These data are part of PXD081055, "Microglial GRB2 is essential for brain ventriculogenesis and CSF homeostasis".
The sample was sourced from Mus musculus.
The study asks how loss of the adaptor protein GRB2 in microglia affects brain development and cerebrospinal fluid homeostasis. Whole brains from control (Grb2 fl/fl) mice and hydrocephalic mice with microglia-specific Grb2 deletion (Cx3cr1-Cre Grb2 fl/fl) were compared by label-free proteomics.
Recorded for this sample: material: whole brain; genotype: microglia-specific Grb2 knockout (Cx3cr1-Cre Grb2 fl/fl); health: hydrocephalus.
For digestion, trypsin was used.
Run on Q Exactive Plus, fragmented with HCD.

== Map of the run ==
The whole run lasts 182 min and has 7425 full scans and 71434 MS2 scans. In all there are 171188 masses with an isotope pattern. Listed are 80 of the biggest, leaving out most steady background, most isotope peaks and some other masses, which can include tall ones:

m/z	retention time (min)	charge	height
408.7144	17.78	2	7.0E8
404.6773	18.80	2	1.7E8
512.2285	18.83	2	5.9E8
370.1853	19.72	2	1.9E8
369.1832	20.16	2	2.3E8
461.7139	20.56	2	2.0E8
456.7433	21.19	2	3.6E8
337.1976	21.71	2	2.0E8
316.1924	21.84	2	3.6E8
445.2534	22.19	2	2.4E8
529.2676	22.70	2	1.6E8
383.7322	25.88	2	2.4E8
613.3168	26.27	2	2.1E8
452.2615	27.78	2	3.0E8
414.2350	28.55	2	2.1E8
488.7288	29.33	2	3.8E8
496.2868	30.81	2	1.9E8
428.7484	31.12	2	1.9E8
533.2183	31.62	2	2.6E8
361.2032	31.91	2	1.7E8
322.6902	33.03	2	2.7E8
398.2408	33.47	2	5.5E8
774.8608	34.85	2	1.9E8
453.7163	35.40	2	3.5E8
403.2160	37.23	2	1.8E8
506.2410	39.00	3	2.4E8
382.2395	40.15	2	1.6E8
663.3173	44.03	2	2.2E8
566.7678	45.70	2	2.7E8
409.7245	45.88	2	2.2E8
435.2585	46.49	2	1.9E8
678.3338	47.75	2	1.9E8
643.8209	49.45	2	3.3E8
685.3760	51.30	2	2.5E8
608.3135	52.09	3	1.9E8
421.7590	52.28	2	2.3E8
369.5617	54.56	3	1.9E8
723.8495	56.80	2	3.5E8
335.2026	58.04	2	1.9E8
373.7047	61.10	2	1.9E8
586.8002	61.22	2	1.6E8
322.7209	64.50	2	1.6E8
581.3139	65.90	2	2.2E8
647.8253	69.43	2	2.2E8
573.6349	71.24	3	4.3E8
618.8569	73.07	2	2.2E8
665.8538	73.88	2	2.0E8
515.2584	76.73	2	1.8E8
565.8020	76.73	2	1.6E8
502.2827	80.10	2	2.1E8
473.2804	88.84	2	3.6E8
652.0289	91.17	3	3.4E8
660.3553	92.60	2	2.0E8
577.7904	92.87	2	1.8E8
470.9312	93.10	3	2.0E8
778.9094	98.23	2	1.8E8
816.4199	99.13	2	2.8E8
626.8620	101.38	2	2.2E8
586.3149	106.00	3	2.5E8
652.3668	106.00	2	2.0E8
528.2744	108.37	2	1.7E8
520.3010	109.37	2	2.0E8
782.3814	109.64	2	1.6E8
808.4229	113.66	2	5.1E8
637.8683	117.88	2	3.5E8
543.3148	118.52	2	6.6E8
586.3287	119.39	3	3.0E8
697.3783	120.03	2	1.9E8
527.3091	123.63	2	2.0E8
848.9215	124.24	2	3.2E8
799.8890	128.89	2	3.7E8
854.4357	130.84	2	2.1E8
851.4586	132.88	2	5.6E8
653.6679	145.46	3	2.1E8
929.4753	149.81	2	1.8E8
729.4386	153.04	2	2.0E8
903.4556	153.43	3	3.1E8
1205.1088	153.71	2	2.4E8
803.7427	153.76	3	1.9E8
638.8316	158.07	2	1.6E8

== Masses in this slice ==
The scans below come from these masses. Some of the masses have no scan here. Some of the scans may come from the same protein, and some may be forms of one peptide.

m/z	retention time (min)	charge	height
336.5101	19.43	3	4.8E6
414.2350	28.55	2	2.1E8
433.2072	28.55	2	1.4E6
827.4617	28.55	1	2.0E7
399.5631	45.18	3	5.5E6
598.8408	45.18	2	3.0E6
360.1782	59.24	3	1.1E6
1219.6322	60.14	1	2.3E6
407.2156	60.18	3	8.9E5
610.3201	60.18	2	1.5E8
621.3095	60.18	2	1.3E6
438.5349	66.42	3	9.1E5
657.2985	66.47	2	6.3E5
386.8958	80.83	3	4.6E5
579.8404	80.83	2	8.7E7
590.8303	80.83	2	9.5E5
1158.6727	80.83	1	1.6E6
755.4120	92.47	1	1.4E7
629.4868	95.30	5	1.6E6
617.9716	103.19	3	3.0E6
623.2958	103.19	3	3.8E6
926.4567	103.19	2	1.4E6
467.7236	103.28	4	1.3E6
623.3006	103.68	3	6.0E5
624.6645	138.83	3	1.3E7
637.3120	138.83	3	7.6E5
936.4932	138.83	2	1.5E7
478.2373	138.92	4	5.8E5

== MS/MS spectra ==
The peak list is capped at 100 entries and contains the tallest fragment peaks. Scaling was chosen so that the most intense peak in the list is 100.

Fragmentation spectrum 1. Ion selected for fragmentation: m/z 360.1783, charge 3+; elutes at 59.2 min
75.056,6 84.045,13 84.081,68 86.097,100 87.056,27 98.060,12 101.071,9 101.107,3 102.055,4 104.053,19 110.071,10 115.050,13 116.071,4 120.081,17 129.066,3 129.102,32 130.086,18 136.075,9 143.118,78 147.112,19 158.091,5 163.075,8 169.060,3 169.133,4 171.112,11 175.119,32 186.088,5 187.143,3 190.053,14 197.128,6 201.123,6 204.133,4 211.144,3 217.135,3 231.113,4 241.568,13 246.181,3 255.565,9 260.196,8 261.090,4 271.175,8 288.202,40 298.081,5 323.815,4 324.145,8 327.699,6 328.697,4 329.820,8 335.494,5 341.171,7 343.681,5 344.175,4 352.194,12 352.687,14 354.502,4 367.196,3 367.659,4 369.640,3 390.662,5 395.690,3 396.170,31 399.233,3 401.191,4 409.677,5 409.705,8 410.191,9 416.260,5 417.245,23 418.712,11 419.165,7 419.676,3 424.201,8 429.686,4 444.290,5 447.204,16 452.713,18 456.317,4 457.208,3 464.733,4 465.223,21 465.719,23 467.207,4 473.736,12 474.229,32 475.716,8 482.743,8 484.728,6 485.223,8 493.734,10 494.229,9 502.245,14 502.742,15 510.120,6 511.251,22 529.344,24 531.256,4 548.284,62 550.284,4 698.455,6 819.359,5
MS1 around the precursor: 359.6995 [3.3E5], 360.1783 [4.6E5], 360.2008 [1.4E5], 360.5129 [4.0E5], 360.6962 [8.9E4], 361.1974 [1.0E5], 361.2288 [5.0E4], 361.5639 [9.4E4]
Peptide call: GGQDNIPVLK and a calcium ion in place of two protons (+37.947 Da), position not fixed by the fragments
Reliability: 0.90
Source protein: Sodium/potassium-transporting ATPase subunit alpha-3 (Atp1a3, Q6PIC6)
Fragment matches:
imm. Q-NH3 84.045
imm. K-NH3 84.081
imm. L/I 86.097
a2 87.056
imm. Q 101.071
imm. K 101.107
b2 115.050
y1-H2O 129.102
y1-NH3 130.086
y1 147.112
y2 260.196
y9^3 341.171
precursor-NH3^3 354.502
y7-H2O^2 409.705
y7^2 418.712
y4 456.317
y8-H2O^2 473.736
y8-NH3^2 474.229
y8^2 482.743
y9-H2O^2 502.245
y9-NH3^2 502.742
b5 510.120
y9^2 511.251

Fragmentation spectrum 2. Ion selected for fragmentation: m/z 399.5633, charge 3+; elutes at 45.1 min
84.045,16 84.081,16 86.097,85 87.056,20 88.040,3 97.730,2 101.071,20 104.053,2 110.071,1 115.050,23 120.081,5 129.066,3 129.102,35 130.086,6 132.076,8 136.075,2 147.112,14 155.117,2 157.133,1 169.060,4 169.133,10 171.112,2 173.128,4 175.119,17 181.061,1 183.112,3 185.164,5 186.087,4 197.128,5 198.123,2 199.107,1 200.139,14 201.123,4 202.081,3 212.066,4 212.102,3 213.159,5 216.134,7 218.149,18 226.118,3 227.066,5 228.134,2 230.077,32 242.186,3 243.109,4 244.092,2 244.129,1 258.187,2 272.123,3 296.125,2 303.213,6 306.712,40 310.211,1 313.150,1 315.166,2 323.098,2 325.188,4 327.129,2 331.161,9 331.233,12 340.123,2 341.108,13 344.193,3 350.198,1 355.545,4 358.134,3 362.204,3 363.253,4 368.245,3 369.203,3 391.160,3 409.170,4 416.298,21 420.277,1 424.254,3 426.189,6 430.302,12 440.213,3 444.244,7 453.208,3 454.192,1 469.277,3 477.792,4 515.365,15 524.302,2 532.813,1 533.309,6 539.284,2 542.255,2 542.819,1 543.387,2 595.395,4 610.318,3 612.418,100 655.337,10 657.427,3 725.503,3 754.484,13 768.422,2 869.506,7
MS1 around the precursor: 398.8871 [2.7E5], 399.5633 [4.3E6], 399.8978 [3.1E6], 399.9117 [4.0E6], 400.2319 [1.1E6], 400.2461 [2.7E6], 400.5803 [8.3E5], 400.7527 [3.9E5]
Peptide call: GGQDNIPVLKR
Reliability: 0.99
Source protein: Sodium/potassium-transporting ATPase subunit alpha-3 (Atp1a3, Q6PIC6)
Fragment matches:
imm. Q-NH3 84.045
imm. K-NH3 84.081
imm. L/I 86.097
a2 87.056
imm. D 88.040
imm. Q 101.071
b2 115.050
internal PV-CO 169.133
y1 175.119
internal VL-CO 185.164
internal GQ 186.087
internal PV 197.128
y3-NH3^2 200.139
internal DN-CO 202.081
internal VL 213.159
internal NI 228.134
internal DN 230.077
internal LK 242.186
b3 243.109
internal QD 244.092
y4^2 258.187
y2 303.213
y5^2 306.712
internal IPV 310.211
internal NIP 325.188
b4-H2O 340.123
b4-NH3 341.108
b4 358.134
y6^2 363.253
y3 416.298
y7^2 420.277
internal NIPV 424.254
internal DNIP 440.213
y8-NH3^2 469.277
y8^2 477.792
y4 515.365
y9-H2O^2 532.813
y9-NH3^2 533.309
y5-NH3 595.395
y5 612.418
y6 725.503
Likely co-fragmented peptide: LSKDPNIVIAK (3+, m/z 399.91): y1 147.112, b2 201.123, y2 218.149, y3 331.233, y4 430.302, b4 444.244, y5 543.387, b6 655.337, y6 657.427, y7 754.484, b7 768.422, y8 869.506

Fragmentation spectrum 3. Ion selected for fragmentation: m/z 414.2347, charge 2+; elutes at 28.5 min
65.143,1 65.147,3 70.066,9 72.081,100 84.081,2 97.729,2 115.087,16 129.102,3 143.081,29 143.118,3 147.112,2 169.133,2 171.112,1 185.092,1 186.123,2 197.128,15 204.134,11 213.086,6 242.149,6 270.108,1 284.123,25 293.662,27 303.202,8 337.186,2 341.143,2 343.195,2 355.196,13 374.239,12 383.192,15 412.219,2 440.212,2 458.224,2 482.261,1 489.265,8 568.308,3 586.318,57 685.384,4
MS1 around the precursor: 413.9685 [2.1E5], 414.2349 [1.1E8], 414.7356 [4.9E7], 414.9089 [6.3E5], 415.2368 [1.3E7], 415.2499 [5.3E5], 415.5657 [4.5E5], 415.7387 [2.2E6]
Peptide call: AAVPDAVGK
Reliability: 0.99
Source protein: Sodium/potassium-transporting ATPase subunit alpha-3 (Atp1a3, Q6PIC6) (or a close relative)
Fragment matches:
imm. P 70.066
imm. V 72.081
imm. K-NH3 84.081
a2 115.087
y1-H2O 129.102
b2 143.081
internal AV-CO 143.118
y1 147.112
internal VP-CO 169.133
internal AV 171.112
internal PD-CO 185.092
y2-H2O 186.123
internal VP 197.128
y2 204.134
internal PD 213.086
b3 242.149
internal PDA 284.123
y6^2 293.662
y3 303.202
y7^2 343.195
y4 374.239
internal AVPD 383.192
internal PDAVG 440.212
y5 489.265
y6-H2O 568.308
y6 586.318
y7 685.384

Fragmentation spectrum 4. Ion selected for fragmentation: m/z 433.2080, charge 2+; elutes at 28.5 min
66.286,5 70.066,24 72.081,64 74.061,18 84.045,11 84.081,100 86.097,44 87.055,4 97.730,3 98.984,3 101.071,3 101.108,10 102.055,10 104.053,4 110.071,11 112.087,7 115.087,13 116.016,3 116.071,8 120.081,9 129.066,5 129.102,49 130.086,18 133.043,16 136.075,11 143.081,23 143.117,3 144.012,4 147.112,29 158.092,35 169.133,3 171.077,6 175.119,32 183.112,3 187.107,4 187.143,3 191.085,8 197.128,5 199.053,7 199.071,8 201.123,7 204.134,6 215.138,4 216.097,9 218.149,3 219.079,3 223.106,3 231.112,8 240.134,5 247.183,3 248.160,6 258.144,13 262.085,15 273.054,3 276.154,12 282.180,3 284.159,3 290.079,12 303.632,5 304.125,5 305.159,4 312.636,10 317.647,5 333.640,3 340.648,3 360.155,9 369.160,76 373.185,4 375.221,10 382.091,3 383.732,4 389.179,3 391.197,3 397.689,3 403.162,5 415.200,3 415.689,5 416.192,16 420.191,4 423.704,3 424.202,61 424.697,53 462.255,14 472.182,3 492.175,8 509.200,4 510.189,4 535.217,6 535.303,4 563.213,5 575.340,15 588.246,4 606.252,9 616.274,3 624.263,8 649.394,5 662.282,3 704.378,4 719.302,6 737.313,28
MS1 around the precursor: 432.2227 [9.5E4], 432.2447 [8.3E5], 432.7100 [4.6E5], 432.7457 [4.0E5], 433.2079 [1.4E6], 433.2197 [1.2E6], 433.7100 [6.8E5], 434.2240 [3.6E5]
Compared with scan 3, the neutral mass is about 37.95 Da heavier. Shared peaks include that scan's b2, y1 and y2. Shifted by that mass, divided by the ion's charge: scan 3's y6 to 624.263, y6^2 to 312.636.
Peptide call: AAVPDAVGK + a calcium ion in place of two protons (+37.947 Da) (site open)
Reliability: 0.90
Source protein: Sodium/potassium-transporting ATPase subunit alpha-3 (Atp1a3, Q6PIC6) (or a close relative)
Fragment matches:
imm. P 70.066
imm. V 72.081
imm. K-NH3 84.081
imm. K 101.108
a2 115.087
y1-H2O 129.102
y1-NH3 130.086
b2 143.081
y1 147.112
y2-NH3 187.107
y2 204.134
y6-H2O^2 303.632
y6-NH3^2 304.125
y6^2 312.636
y8-NH3^2 389.179
y8^2 397.689
precursor-H2O^2 424.202
precursor-NH3^2 424.697
b5 492.175
y5-H2O 509.200
y5-NH3 510.189
a6 535.217
b6 563.213
y6-H2O 606.252
y6 624.263
b7 662.282
b8 719.302

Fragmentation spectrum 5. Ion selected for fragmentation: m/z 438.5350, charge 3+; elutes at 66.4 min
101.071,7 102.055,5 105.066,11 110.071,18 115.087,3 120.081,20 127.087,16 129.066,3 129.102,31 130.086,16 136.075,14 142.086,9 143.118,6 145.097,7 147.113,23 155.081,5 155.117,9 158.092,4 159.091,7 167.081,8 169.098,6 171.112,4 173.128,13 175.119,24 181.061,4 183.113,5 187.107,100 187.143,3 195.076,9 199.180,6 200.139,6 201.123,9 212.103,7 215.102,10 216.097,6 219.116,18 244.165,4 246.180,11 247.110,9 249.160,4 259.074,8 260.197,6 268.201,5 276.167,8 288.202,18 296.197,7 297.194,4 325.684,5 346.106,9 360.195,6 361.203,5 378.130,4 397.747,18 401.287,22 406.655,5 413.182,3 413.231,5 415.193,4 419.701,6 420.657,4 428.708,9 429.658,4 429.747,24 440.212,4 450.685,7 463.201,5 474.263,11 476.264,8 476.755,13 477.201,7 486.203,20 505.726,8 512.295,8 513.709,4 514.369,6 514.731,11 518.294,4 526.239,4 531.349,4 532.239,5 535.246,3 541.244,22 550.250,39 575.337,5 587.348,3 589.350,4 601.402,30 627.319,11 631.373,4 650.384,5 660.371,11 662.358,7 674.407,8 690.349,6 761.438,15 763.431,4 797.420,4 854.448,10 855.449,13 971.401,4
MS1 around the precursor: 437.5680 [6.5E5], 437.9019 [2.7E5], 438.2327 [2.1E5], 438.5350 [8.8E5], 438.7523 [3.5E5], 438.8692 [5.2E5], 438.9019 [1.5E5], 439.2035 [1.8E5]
Peptide call: DVAGDASESALLK, carrying a calcium ion in place of two protons (+37.947 Da) at an undetermined site
Reliability: 0.90
Source protein: Sodium/potassium-transporting ATPase subunit alpha-3 (Atp1a3, Q6PIC6)
Fragment matches:
y1-H2O 129.102
y1-NH3 130.086
y1 147.113
a2 187.107
y3^2 187.143
b2 215.102
y2 260.197
y8-H2O^2 419.701
y8^2 428.708
y10-H2O^2 505.726
y10^2 514.731
y5 531.349
y11-H2O^2 541.244
y11^2 550.250

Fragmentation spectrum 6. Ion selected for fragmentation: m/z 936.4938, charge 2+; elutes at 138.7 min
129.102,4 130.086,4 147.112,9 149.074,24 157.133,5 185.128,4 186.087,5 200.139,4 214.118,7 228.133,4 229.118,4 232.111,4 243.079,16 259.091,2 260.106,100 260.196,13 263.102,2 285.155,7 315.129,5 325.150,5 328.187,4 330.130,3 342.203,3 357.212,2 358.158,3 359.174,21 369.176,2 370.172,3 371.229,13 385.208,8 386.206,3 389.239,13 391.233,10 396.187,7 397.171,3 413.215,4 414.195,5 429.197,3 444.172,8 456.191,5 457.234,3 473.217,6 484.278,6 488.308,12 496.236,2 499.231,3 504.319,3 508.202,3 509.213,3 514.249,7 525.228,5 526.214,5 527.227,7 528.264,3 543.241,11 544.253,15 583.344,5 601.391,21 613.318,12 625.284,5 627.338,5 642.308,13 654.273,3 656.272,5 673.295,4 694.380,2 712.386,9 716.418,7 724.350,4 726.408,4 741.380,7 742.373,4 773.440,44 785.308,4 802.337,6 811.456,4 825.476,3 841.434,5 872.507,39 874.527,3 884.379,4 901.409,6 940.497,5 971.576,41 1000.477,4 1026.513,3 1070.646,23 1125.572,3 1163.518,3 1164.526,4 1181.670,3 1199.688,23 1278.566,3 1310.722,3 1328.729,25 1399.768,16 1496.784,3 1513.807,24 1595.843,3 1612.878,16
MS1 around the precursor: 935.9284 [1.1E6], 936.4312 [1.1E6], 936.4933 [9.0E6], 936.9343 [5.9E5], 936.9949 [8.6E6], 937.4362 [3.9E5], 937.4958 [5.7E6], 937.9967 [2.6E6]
Peptide call: MQVNAEEVVVGDLVEIK
Reliability: 0.99
Source protein: Sodium/potassium-transporting ATPase subunit alpha-3 (Atp1a3, Q6PIC6)
Fragment matches:
y1-H2O 129.102
y1-NH3 130.086
y1 147.112
internal NA 186.087
internal QV-CO 200.139
internal VN 214.118
internal QV 228.133
internal EV 229.118
a2 232.111
b2-NH3 243.079
internal EE 259.091
b2 260.106
y2 260.196
internal VNA 285.155
internal NAE 315.129
internal EVV 328.187
internal AEE 330.130
internal LVE 342.203
internal EEV 358.158
b3 359.174
y3-H2O 371.229
internal VGDL 385.208
y3 389.239
internal QVNA 413.215
internal VNAE 414.195
internal AEEV 429.197
internal NAEE 444.172
b4-NH3 456.191
b4 473.217
y4 488.308
b5-NH3 527.227
b5 544.253
y5 601.391
b6-NH3 656.272
b6 673.295
y6 716.418
y7 773.440
b7-NH3 785.308
b7 802.337
y8 872.507
b8-NH3 884.379
b8 901.409
y9 971.576
b9 1000.477
y10 1070.646
y11-H2O 1181.670
y11 1199.688
y12-H2O 1310.722
y12 1328.729
y13 1399.768
y14-NH3 1496.784
y14 1513.807
y15-NH3 1595.843
y15 1612.878

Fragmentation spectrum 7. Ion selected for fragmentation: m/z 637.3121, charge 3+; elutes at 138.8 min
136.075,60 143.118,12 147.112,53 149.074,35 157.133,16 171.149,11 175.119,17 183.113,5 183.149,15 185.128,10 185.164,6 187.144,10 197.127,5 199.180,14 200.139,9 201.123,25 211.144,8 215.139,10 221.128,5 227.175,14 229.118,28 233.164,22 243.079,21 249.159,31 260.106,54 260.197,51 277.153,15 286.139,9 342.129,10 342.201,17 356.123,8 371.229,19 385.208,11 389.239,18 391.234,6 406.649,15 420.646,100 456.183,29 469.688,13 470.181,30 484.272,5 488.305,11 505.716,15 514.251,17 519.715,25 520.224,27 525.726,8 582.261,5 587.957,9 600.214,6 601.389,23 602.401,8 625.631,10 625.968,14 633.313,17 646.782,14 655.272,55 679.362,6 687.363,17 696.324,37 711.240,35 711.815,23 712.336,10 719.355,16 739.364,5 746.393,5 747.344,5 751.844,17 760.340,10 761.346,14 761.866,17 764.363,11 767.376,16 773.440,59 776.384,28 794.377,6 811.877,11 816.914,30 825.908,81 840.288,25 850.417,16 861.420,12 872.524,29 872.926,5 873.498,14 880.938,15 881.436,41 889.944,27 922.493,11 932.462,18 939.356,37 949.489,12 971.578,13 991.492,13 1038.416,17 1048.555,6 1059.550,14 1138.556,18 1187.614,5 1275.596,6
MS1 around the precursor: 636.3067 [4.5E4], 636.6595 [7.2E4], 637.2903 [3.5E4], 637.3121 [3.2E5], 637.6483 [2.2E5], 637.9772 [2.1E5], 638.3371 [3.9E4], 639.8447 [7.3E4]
Against scan 6, the neutral mass is about 37.94 Da heavier. The peaks in common include that scan's b2, y1, y2, y3, y4, y5, y7 and y9. Shifted by that mass: scan 6's b6 to 711.240, b7 to 840.288, b8 to 939.356, b9 to 1038.416.
Peptide call: MQVNAEEVVVGDLVEIK and a calcium ion in place of two protons (+37.947 Da), position not fixed by the fragments
Reliability: 0.90
Source protein: Sodium/potassium-transporting ATPase subunit alpha-3 (Atp1a3, Q6PIC6)
Fragment matches:
y1 147.112
b2-NH3 243.079
b2 260.106
y2 260.197
internal GDL 286.139
internal LVE 342.201
y3-H2O 371.229
internal VGDL 385.208
y3 389.239
b4-NH3 456.183
y4 488.305
y5 601.389
b6 711.240
y13^2 719.355
y14-H2O^2 767.376
y7 773.440
y14^2 776.384
y15-H2O^2 816.914
y15^2 825.908
b7 840.288
y16-H2O^2 880.938
y16-NH3^2 881.436
y16^2 889.944
b8 939.356
y9 971.578
b9 1038.416

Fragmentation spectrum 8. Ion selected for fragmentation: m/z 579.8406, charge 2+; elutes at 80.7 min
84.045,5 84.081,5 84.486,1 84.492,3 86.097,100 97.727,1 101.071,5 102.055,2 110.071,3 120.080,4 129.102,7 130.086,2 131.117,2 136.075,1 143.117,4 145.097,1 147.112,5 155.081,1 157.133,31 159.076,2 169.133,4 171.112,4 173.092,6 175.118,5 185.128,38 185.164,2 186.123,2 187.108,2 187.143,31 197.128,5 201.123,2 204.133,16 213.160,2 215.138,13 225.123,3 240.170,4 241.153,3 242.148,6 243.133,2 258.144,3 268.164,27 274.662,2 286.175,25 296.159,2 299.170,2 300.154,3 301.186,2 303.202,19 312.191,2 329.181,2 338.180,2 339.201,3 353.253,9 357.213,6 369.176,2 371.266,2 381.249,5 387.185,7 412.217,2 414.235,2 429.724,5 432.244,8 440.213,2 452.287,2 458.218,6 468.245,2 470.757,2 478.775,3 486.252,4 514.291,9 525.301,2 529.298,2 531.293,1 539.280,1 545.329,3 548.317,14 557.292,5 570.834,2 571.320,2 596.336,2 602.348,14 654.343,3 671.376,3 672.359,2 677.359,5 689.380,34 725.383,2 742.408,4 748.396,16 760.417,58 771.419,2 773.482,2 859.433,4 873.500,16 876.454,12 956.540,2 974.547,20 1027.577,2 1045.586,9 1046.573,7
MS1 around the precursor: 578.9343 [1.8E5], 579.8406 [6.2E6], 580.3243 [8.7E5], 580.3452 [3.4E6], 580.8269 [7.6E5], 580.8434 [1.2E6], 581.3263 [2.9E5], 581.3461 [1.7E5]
Peptide call: IATLASGLEVGK
Reliability: 0.99
Source protein: Sodium/potassium-transporting ATPase subunit alpha-3 (Atp1a3, Q6PIC6)
Fragment matches:
imm. E-H2O 84.045
imm. K-NH3 84.081
imm. L/I 86.097
imm. E 102.055
y1-H2O 129.102
y1-NH3 130.086
internal AT-CO 145.097
y1 147.112
internal AT-H2O 155.081
a2 157.133
internal AS 159.076
internal AT 173.092
b2 185.128
y2-H2O 186.123
y2-NH3 187.108
internal TL-CO 187.143
internal TL-H2O 197.128
y2 204.133
internal TL 215.138
internal LE-H2O 225.123
internal LE 243.133
internal SGL 258.144
b3-H2O 268.164
b3 286.175
internal GLE 300.154
y3 303.202
internal LASG 329.181
internal ATLA 357.213
b4-H2O 381.249
internal SGLE 387.185
y4-H2O 414.235
y4 432.244
b5-H2O 452.287
y10-H2O^2 478.775
y11-H2O^2 514.291
y5 545.329
precursor-H2O^2 570.834
precursor-NH3^2 571.320
b7-H2O 596.336
y6 602.348
y7-H2O 671.376
y7-NH3 672.359
y7 689.380
y8-H2O 742.408
y8 760.417
y9 873.500
y10-H2O 956.540
y10 974.547
y11-H2O 1027.577
y11 1045.586
Likely co-fragmented peptide: LGIQAEPLYR (2+, m/z 580.33): b2 171.112, y1 175.118, y2 338.180, y4 548.317, y5 677.359, y6 748.396, y7 876.454

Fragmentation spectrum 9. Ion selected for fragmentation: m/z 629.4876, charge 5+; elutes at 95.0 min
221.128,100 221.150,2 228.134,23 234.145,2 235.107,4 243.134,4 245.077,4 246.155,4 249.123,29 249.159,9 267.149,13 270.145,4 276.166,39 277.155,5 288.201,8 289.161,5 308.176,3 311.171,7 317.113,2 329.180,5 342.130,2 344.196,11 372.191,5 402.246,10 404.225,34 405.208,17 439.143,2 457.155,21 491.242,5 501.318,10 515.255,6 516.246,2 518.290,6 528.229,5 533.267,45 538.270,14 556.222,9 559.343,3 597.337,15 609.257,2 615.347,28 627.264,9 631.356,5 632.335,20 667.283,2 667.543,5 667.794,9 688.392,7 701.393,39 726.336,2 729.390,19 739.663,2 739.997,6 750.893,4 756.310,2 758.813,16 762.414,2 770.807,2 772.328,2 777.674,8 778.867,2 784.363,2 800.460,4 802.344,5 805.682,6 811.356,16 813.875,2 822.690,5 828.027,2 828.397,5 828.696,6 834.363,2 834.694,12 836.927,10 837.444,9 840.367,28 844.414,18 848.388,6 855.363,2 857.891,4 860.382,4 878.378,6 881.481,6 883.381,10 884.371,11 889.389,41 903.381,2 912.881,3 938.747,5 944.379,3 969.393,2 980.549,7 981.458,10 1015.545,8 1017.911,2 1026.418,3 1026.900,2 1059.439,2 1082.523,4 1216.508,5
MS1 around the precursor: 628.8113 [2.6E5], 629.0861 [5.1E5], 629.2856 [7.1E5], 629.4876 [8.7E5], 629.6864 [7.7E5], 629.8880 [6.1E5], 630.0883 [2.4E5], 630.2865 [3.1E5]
Peptide call: VDNSSLTGESEPQTRSPDC[Carbamidomethyl]THDNPLETR at M+1
Reliability: 0.85
Source protein: Sodium/potassium-transporting ATPase subunit alpha-3 (Atp1a3, Q6PIC6)
Fragment matches:
y2 276.166
y5^2 308.176
y3 405.208
y8^2 491.242
y4 518.290
y5-H2O 597.337
y5 615.347
y6 729.390
y14-H2O^2 840.367
y7 844.414
y25^3 938.747
y8 981.458
y9 1082.523

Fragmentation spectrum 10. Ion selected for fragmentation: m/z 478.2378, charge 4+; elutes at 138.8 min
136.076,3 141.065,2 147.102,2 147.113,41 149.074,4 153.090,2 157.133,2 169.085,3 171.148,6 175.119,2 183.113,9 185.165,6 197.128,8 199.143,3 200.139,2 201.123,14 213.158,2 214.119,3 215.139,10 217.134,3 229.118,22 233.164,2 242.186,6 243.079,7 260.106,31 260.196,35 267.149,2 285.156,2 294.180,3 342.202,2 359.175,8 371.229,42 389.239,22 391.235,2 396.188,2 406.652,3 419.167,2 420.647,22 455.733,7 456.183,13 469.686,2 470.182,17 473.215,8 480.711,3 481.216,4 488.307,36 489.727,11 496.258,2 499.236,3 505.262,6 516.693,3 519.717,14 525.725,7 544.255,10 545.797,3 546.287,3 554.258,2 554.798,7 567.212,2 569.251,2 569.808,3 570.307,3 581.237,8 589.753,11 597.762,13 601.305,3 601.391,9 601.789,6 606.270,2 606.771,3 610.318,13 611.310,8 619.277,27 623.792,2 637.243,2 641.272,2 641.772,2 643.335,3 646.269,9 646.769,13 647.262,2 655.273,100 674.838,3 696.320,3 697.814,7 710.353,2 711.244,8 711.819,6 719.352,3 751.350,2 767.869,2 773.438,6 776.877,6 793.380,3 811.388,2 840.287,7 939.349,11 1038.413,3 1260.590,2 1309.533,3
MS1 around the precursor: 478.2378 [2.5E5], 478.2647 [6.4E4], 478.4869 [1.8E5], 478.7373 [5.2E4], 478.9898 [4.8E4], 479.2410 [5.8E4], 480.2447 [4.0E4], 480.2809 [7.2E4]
Same neutral mass as scan 7, at another charge and at about the same time. The peaks in common include that scan's b9, y1, y2, y3, y4, y5, y7 and y13^2.
Peptide call: MQVNAEEVVVGDLVEIK, carrying a calcium ion in place of two protons (+37.947 Da) at an undetermined site
Reliability: 0.90
Source protein: Sodium/potassium-transporting ATPase subunit alpha-3 (Atp1a3, Q6PIC6)
Fragment matches:
y1 147.113
y2-H2O 242.186
b2-NH3 243.079
b2 260.106
y2 260.196
internal VNA 285.156
internal LVE 342.202
b3 359.175
y3-H2O 371.229
y3 389.239
b4 473.215
y4 488.307
b5 544.255
y5 601.391
y12-H2O^2 674.838
y13-H2O^2 710.353
b6 711.244
y13^2 719.352
y14-NH3^2 767.869
y7 773.438
b7 840.287
b8 939.349
b9 1038.413
b12 1309.533

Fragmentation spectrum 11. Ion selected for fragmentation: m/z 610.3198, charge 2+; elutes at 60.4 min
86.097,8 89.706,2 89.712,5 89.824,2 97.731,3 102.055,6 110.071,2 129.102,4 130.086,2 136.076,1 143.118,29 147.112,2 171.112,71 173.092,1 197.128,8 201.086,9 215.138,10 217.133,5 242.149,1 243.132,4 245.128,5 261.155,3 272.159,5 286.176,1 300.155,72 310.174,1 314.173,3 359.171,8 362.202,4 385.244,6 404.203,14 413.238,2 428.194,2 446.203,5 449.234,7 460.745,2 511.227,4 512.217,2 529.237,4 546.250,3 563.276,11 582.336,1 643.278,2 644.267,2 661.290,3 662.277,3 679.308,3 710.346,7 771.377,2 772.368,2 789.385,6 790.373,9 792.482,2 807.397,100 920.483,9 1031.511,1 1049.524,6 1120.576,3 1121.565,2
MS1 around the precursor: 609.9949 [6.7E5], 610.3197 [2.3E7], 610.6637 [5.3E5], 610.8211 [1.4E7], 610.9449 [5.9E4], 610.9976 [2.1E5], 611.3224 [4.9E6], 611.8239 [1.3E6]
Peptide call: VAEIPFNSTNK
Reliability: 0.99
Source protein: Sodium/potassium-transporting ATPase subunit alpha-3 (Atp1a3, Q6PIC6) (or a close relative)
Fragment matches:
imm. L/I 86.097
imm. E 102.055
y1-H2O 129.102
y1-NH3 130.086
a2 143.118
y1 147.112
b2 171.112
internal AE-CO 173.092
internal AE 201.086
internal EI-CO 215.138
internal PF-CO 217.133
internal EI 243.132
internal PF 245.128
y2 261.155
a3 272.159
b3 300.155
internal AEI 314.173
internal PFN 359.171
y3 362.202
a4 385.244
y7^2 404.203
b4 413.238
internal PFNS 446.203
y4 449.234
y8^2 460.745
y5-NH3 546.250
y5 563.276
internal PFNSTN 661.290
y6 710.346
y7-H2O 789.385
y7-NH3 790.373
y7 807.397
y8 920.483
y9-H2O 1031.511
y9 1049.524

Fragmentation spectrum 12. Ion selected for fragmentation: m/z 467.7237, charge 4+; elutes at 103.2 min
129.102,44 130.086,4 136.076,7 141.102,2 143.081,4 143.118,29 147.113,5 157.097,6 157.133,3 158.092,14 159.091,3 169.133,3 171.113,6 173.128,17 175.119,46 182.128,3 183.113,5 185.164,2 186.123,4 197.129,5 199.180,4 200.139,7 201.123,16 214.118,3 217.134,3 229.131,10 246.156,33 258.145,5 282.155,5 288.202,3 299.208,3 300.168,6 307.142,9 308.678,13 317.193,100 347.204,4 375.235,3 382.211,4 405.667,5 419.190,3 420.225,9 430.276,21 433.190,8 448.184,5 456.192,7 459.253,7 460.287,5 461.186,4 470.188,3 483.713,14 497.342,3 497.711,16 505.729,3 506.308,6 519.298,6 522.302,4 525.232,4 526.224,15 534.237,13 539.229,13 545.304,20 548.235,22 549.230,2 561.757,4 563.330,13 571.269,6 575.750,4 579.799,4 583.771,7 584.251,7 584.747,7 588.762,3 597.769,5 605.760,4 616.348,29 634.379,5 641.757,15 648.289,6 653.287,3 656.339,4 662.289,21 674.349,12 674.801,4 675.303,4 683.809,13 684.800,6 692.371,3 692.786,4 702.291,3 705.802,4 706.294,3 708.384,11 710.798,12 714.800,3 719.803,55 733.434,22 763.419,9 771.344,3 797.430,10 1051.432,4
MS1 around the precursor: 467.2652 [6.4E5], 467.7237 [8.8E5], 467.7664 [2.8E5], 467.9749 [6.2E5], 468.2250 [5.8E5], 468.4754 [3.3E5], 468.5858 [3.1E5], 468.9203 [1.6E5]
Peptide call: GVGIISEGNETVEDIAAR plus a potassium ion in place of a proton (+37.956 Da), site not determined
Reliability: 0.90
Source protein: Sodium/potassium-transporting ATPase subunit alpha-3 (Atp1a3, Q6PIC6) (or a close relative)
Fragment matches:
a2 129.102
b2 157.097
y1-NH3 158.092
y1 175.119
a3 186.123
b3 214.118
y2-NH3 229.131
y2 246.156
y3-NH3 300.168
y3 317.193
y4 430.276
y5 545.304
y6-H2O 656.339
y6 674.349
y13-H2O^2 705.802
y13-NH3^2 706.294
y13^2 714.800
y14^2 771.344

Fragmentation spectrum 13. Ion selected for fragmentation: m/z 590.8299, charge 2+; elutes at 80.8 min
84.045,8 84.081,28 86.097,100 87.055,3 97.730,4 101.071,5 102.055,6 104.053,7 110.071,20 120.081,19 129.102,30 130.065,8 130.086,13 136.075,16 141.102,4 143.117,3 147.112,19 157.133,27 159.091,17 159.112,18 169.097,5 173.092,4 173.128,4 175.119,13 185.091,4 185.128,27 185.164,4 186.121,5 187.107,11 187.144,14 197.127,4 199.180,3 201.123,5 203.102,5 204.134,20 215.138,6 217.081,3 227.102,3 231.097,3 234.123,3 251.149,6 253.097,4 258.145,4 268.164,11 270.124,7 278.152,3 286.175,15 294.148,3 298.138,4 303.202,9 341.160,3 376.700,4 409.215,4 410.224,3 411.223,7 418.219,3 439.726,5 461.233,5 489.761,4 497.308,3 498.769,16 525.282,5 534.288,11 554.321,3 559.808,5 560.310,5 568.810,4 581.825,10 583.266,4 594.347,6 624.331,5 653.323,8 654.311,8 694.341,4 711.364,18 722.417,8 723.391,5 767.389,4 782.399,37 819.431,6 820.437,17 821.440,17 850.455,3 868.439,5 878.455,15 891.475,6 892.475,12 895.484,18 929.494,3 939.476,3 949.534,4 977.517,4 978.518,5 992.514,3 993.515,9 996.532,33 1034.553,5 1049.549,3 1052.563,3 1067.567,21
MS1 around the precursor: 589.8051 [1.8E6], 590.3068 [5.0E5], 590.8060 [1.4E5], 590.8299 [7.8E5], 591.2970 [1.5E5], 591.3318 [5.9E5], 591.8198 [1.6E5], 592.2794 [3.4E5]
Against scan 8, the neutral mass is about 21.98 Da heavier. Recurring here: scan 8's b2, b3, y1, y2 and y3. Moved by the same mass: that scan's y6 to 624.331, y7 to 711.364, y8 to 782.399, y9 to 895.484, y10 to 996.532.
Peptide call: IATLASGLEVGK with a sodium ion in place of a proton (+21.982 Da) (unlocalised)
Reliability: 0.90
Source protein: Sodium/potassium-transporting ATPase subunit alpha-3 (Atp1a3, Q6PIC6)
Fragment matches:
imm. K-NH3 84.081
imm. L/I 86.097
y1-H2O 129.102
y1-NH3 130.086
y1 147.112
a2 157.133
internal AT 173.092
b2 185.128
y2-H2O 186.121
y2-NH3 187.107
internal TL-CO 187.144
internal TL-H2O 197.127
y2 204.134
internal TL 215.138
internal SGL 258.145
b3-H2O 268.164
b3 286.175
y3 303.202
y10-H2O^2 489.761
y10^2 498.769
y11-H2O^2 525.282
y11^2 534.288
precursor-H2O^2 581.825
y6 624.331
y7-NH3 694.341
y7 711.364
y8 782.399
b9 878.455
y9 895.484
a10 949.534
b10 977.517
y10-H2O 978.518
y10 996.532
b11 1034.553
y11-H2O 1049.549
y11 1067.567

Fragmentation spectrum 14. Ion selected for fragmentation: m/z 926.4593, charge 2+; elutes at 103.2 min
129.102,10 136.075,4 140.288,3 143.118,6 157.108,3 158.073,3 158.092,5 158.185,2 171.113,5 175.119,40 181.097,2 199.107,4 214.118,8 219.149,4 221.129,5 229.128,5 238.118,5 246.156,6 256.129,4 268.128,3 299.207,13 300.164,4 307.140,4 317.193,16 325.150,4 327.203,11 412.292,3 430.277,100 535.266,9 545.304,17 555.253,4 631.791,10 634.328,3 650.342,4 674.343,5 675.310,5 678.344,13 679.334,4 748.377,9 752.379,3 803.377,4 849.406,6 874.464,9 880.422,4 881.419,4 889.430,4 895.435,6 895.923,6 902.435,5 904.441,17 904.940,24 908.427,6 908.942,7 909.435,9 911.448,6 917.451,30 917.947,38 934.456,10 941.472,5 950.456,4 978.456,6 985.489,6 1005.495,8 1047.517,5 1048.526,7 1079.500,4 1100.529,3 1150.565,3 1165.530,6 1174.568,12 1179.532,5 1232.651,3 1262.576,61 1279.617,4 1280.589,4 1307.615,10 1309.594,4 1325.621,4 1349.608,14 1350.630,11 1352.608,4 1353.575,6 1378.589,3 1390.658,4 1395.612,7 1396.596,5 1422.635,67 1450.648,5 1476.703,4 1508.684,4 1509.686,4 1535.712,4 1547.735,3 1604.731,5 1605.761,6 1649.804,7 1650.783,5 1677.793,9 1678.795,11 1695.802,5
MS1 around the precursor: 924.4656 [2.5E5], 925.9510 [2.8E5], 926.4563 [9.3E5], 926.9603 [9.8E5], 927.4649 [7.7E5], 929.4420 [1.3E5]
Against scan 12, the neutral mass is about 15.96 Da lighter. Shared peaks include that scan's b3, y1, y2, y3, y4, y5 and y6.
Peptide call: GVGIISEGNETVEDIAAR plus a sodium ion in place of a proton (+21.982 Da), site not determined
Reliability: 0.90
Source protein: Sodium/potassium-transporting ATPase subunit alpha-3 (Atp1a3, Q6PIC6) (or a close relative)
Fragment matches:
a2 129.102
internal GI-CO 143.118
y1-H2O 157.108
y1-NH3 158.092
internal GI 171.113
y1 175.119
b3 214.118
y2-NH3 229.128
y2 246.156
a4 299.207
y3-NH3 300.164
y3 317.193
b4 327.203
y4 430.277
y5 545.304
y6 674.343
b7 678.344
b9 849.406
y8 874.464
y17-NH3^2 889.430
precursor-H2O^2 917.451
precursor-NH3^2 917.947
a10 950.456
b10 978.456
y9-H2O 985.489
b11 1079.500
y10-NH3 1100.529
y11 1174.568
a13 1279.617
b13 1307.615
b14 1422.635
y14-NH3 1508.684
y14-NH3 13C 1509.686
b15 1535.712
a17 1649.804
b17 1677.793
y16-NH3 1678.795
y16 1695.802

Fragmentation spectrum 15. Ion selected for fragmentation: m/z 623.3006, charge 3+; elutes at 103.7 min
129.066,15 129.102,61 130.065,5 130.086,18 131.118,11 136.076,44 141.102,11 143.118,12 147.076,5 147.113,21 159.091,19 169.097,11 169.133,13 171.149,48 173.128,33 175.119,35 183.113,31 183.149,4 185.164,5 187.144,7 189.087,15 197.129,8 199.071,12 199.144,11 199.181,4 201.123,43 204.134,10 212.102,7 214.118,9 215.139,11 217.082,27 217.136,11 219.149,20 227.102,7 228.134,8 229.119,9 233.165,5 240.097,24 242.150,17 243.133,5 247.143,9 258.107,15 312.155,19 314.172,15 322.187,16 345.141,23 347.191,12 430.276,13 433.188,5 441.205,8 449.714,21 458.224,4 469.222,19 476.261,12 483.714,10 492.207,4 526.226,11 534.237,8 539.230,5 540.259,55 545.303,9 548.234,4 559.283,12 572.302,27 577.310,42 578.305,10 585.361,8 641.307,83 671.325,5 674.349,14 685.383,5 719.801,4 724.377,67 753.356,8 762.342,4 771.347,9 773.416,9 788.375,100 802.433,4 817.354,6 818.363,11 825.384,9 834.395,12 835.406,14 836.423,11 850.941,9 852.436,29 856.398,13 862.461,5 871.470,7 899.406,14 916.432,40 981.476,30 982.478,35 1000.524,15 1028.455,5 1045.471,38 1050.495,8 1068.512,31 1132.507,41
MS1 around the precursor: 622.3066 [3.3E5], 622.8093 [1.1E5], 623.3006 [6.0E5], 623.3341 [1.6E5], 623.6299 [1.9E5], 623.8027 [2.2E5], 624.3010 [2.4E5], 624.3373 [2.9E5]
Peptide call: GVGIISEGNETVEDIAAR plus a potassium ion in place of a proton (+37.956 Da), site not determined
Reliability: 0.40
Source protein: Sodium/potassium-transporting ATPase subunit alpha-3 (Atp1a3, Q6PIC6) (or a close relative), if the peptide is right
Fragment matches:
a2 129.102
y1 175.119
b3 214.118
y4 430.276
y5 545.303
y10^2 559.283
y6 674.349
y14-H2O^2 762.342
y14^2 771.347
y7 773.416
y16^2 856.398

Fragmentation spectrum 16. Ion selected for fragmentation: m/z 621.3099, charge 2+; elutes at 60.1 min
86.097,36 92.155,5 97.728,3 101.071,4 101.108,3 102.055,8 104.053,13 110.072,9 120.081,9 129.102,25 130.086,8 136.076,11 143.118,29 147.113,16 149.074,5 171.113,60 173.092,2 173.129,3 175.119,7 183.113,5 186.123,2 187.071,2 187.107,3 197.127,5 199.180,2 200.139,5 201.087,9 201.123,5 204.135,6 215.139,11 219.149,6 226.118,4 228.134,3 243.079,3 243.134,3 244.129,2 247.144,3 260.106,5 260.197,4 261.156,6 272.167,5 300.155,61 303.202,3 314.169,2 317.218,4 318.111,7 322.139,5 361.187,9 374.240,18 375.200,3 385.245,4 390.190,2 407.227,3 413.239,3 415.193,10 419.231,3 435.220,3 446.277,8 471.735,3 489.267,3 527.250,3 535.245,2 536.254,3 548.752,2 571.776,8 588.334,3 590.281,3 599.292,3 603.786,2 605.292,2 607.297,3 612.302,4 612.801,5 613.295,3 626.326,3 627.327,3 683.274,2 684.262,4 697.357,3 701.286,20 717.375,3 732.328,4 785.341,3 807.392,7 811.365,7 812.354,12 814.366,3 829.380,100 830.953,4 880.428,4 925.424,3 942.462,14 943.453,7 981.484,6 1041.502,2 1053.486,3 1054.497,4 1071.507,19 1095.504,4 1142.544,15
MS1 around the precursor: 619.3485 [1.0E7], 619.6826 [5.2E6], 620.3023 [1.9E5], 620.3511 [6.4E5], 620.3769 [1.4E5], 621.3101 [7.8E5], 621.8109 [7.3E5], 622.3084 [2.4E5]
Peptide call: no reliable match

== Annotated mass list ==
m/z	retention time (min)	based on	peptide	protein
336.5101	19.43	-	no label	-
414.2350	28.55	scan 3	AAVPDAVGK	Atp1a3 (or a close relative)
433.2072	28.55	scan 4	AAVPDAVGK + a calcium ion in place of two protons (+37.947 Da) (site open)	Atp1a3 (or a close relative)
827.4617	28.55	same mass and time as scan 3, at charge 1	AAVPDAVGK	Atp1a3 (or a close relative)
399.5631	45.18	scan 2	GGQDNIPVLKR	Atp1a3
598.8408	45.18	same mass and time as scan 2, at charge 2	GGQDNIPVLKR	Atp1a3
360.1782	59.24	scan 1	GGQDNIPVLK and a calcium ion in place of two protons (+37.947 Da), position not fixed by the fragments	Atp1a3
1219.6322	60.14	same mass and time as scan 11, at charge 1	VAEIPFNSTNK	Atp1a3 (or a close relative)
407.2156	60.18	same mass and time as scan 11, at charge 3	VAEIPFNSTNK	Atp1a3 (or a close relative)
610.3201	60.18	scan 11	VAEIPFNSTNK	Atp1a3 (or a close relative)
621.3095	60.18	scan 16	no label	-
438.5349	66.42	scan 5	DVAGDASESALLK plus a calcium ion in place of two protons (+37.947 Da), site not determined	Atp1a3
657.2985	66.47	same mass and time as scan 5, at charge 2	DVAGDASESALLK plus a calcium ion in place of two protons (+37.947 Da), site not determined	Atp1a3
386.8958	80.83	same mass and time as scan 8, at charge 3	IATLASGLEVGK	Atp1a3
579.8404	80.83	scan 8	IATLASGLEVGK	Atp1a3
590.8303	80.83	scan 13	IATLASGLEVGK + a sodium ion in place of a proton (+21.982 Da) (site open)	Atp1a3
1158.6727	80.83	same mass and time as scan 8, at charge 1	IATLASGLEVGK	Atp1a3
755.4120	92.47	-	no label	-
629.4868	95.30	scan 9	VDNSSLTGESEPQTRSPDC[Carbamidomethyl]THDNPLETR at M+1	Atp1a3
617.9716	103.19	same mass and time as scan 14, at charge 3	GVGIISEGNETVEDIAAR and a sodium ion in place of a proton (+21.982 Da), position not fixed by the fragments	Atp1a3 (or a close relative)
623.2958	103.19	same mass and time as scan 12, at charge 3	GVGIISEGNETVEDIAAR + a potassium ion in place of a proton (+37.956 Da) (site open)	Atp1a3 (or a close relative)
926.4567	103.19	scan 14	GVGIISEGNETVEDIAAR and a sodium ion in place of a proton (+21.982 Da), position not fixed by the fragments	Atp1a3 (or a close relative)
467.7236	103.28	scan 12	GVGIISEGNETVEDIAAR and a potassium ion in place of a proton (+37.956 Da), position not fixed by the fragments	Atp1a3 (or a close relative)
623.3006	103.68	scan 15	GVGIISEGNETVEDIAAR and a potassium ion in place of a proton (+37.956 Da), position not fixed by the fragments (only a guess)	Atp1a3 (or a close relative), if the peptide is right
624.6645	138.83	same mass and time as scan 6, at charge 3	MQVNAEEVVVGDLVEIK	Atp1a3
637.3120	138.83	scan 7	MQVNAEEVVVGDLVEIK with a calcium ion in place of two protons (+37.947 Da) (unlocalised)	Atp1a3
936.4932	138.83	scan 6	MQVNAEEVVVGDLVEIK	Atp1a3
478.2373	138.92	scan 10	MQVNAEEVVVGDLVEIK plus a calcium ion in place of two protons (+37.947 Da), site not determined	Atp1a3

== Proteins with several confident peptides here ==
- Scans 1, 2, 3, 4, 5, 6, 7, 8, 9, 10, 11, 12, 13 and 14: 9 peptides of Sodium/potassium-transporting ATPase subunit alpha-3 (Atp1a3, Q6PIC6). These scans cover residues 168-184, 203-230, 260-271, 425-448, 467-477, 587-595 and 620-637 of its 1013 residues. 3 of the peptides could also come from a close relative. Scan 15 may belong here too.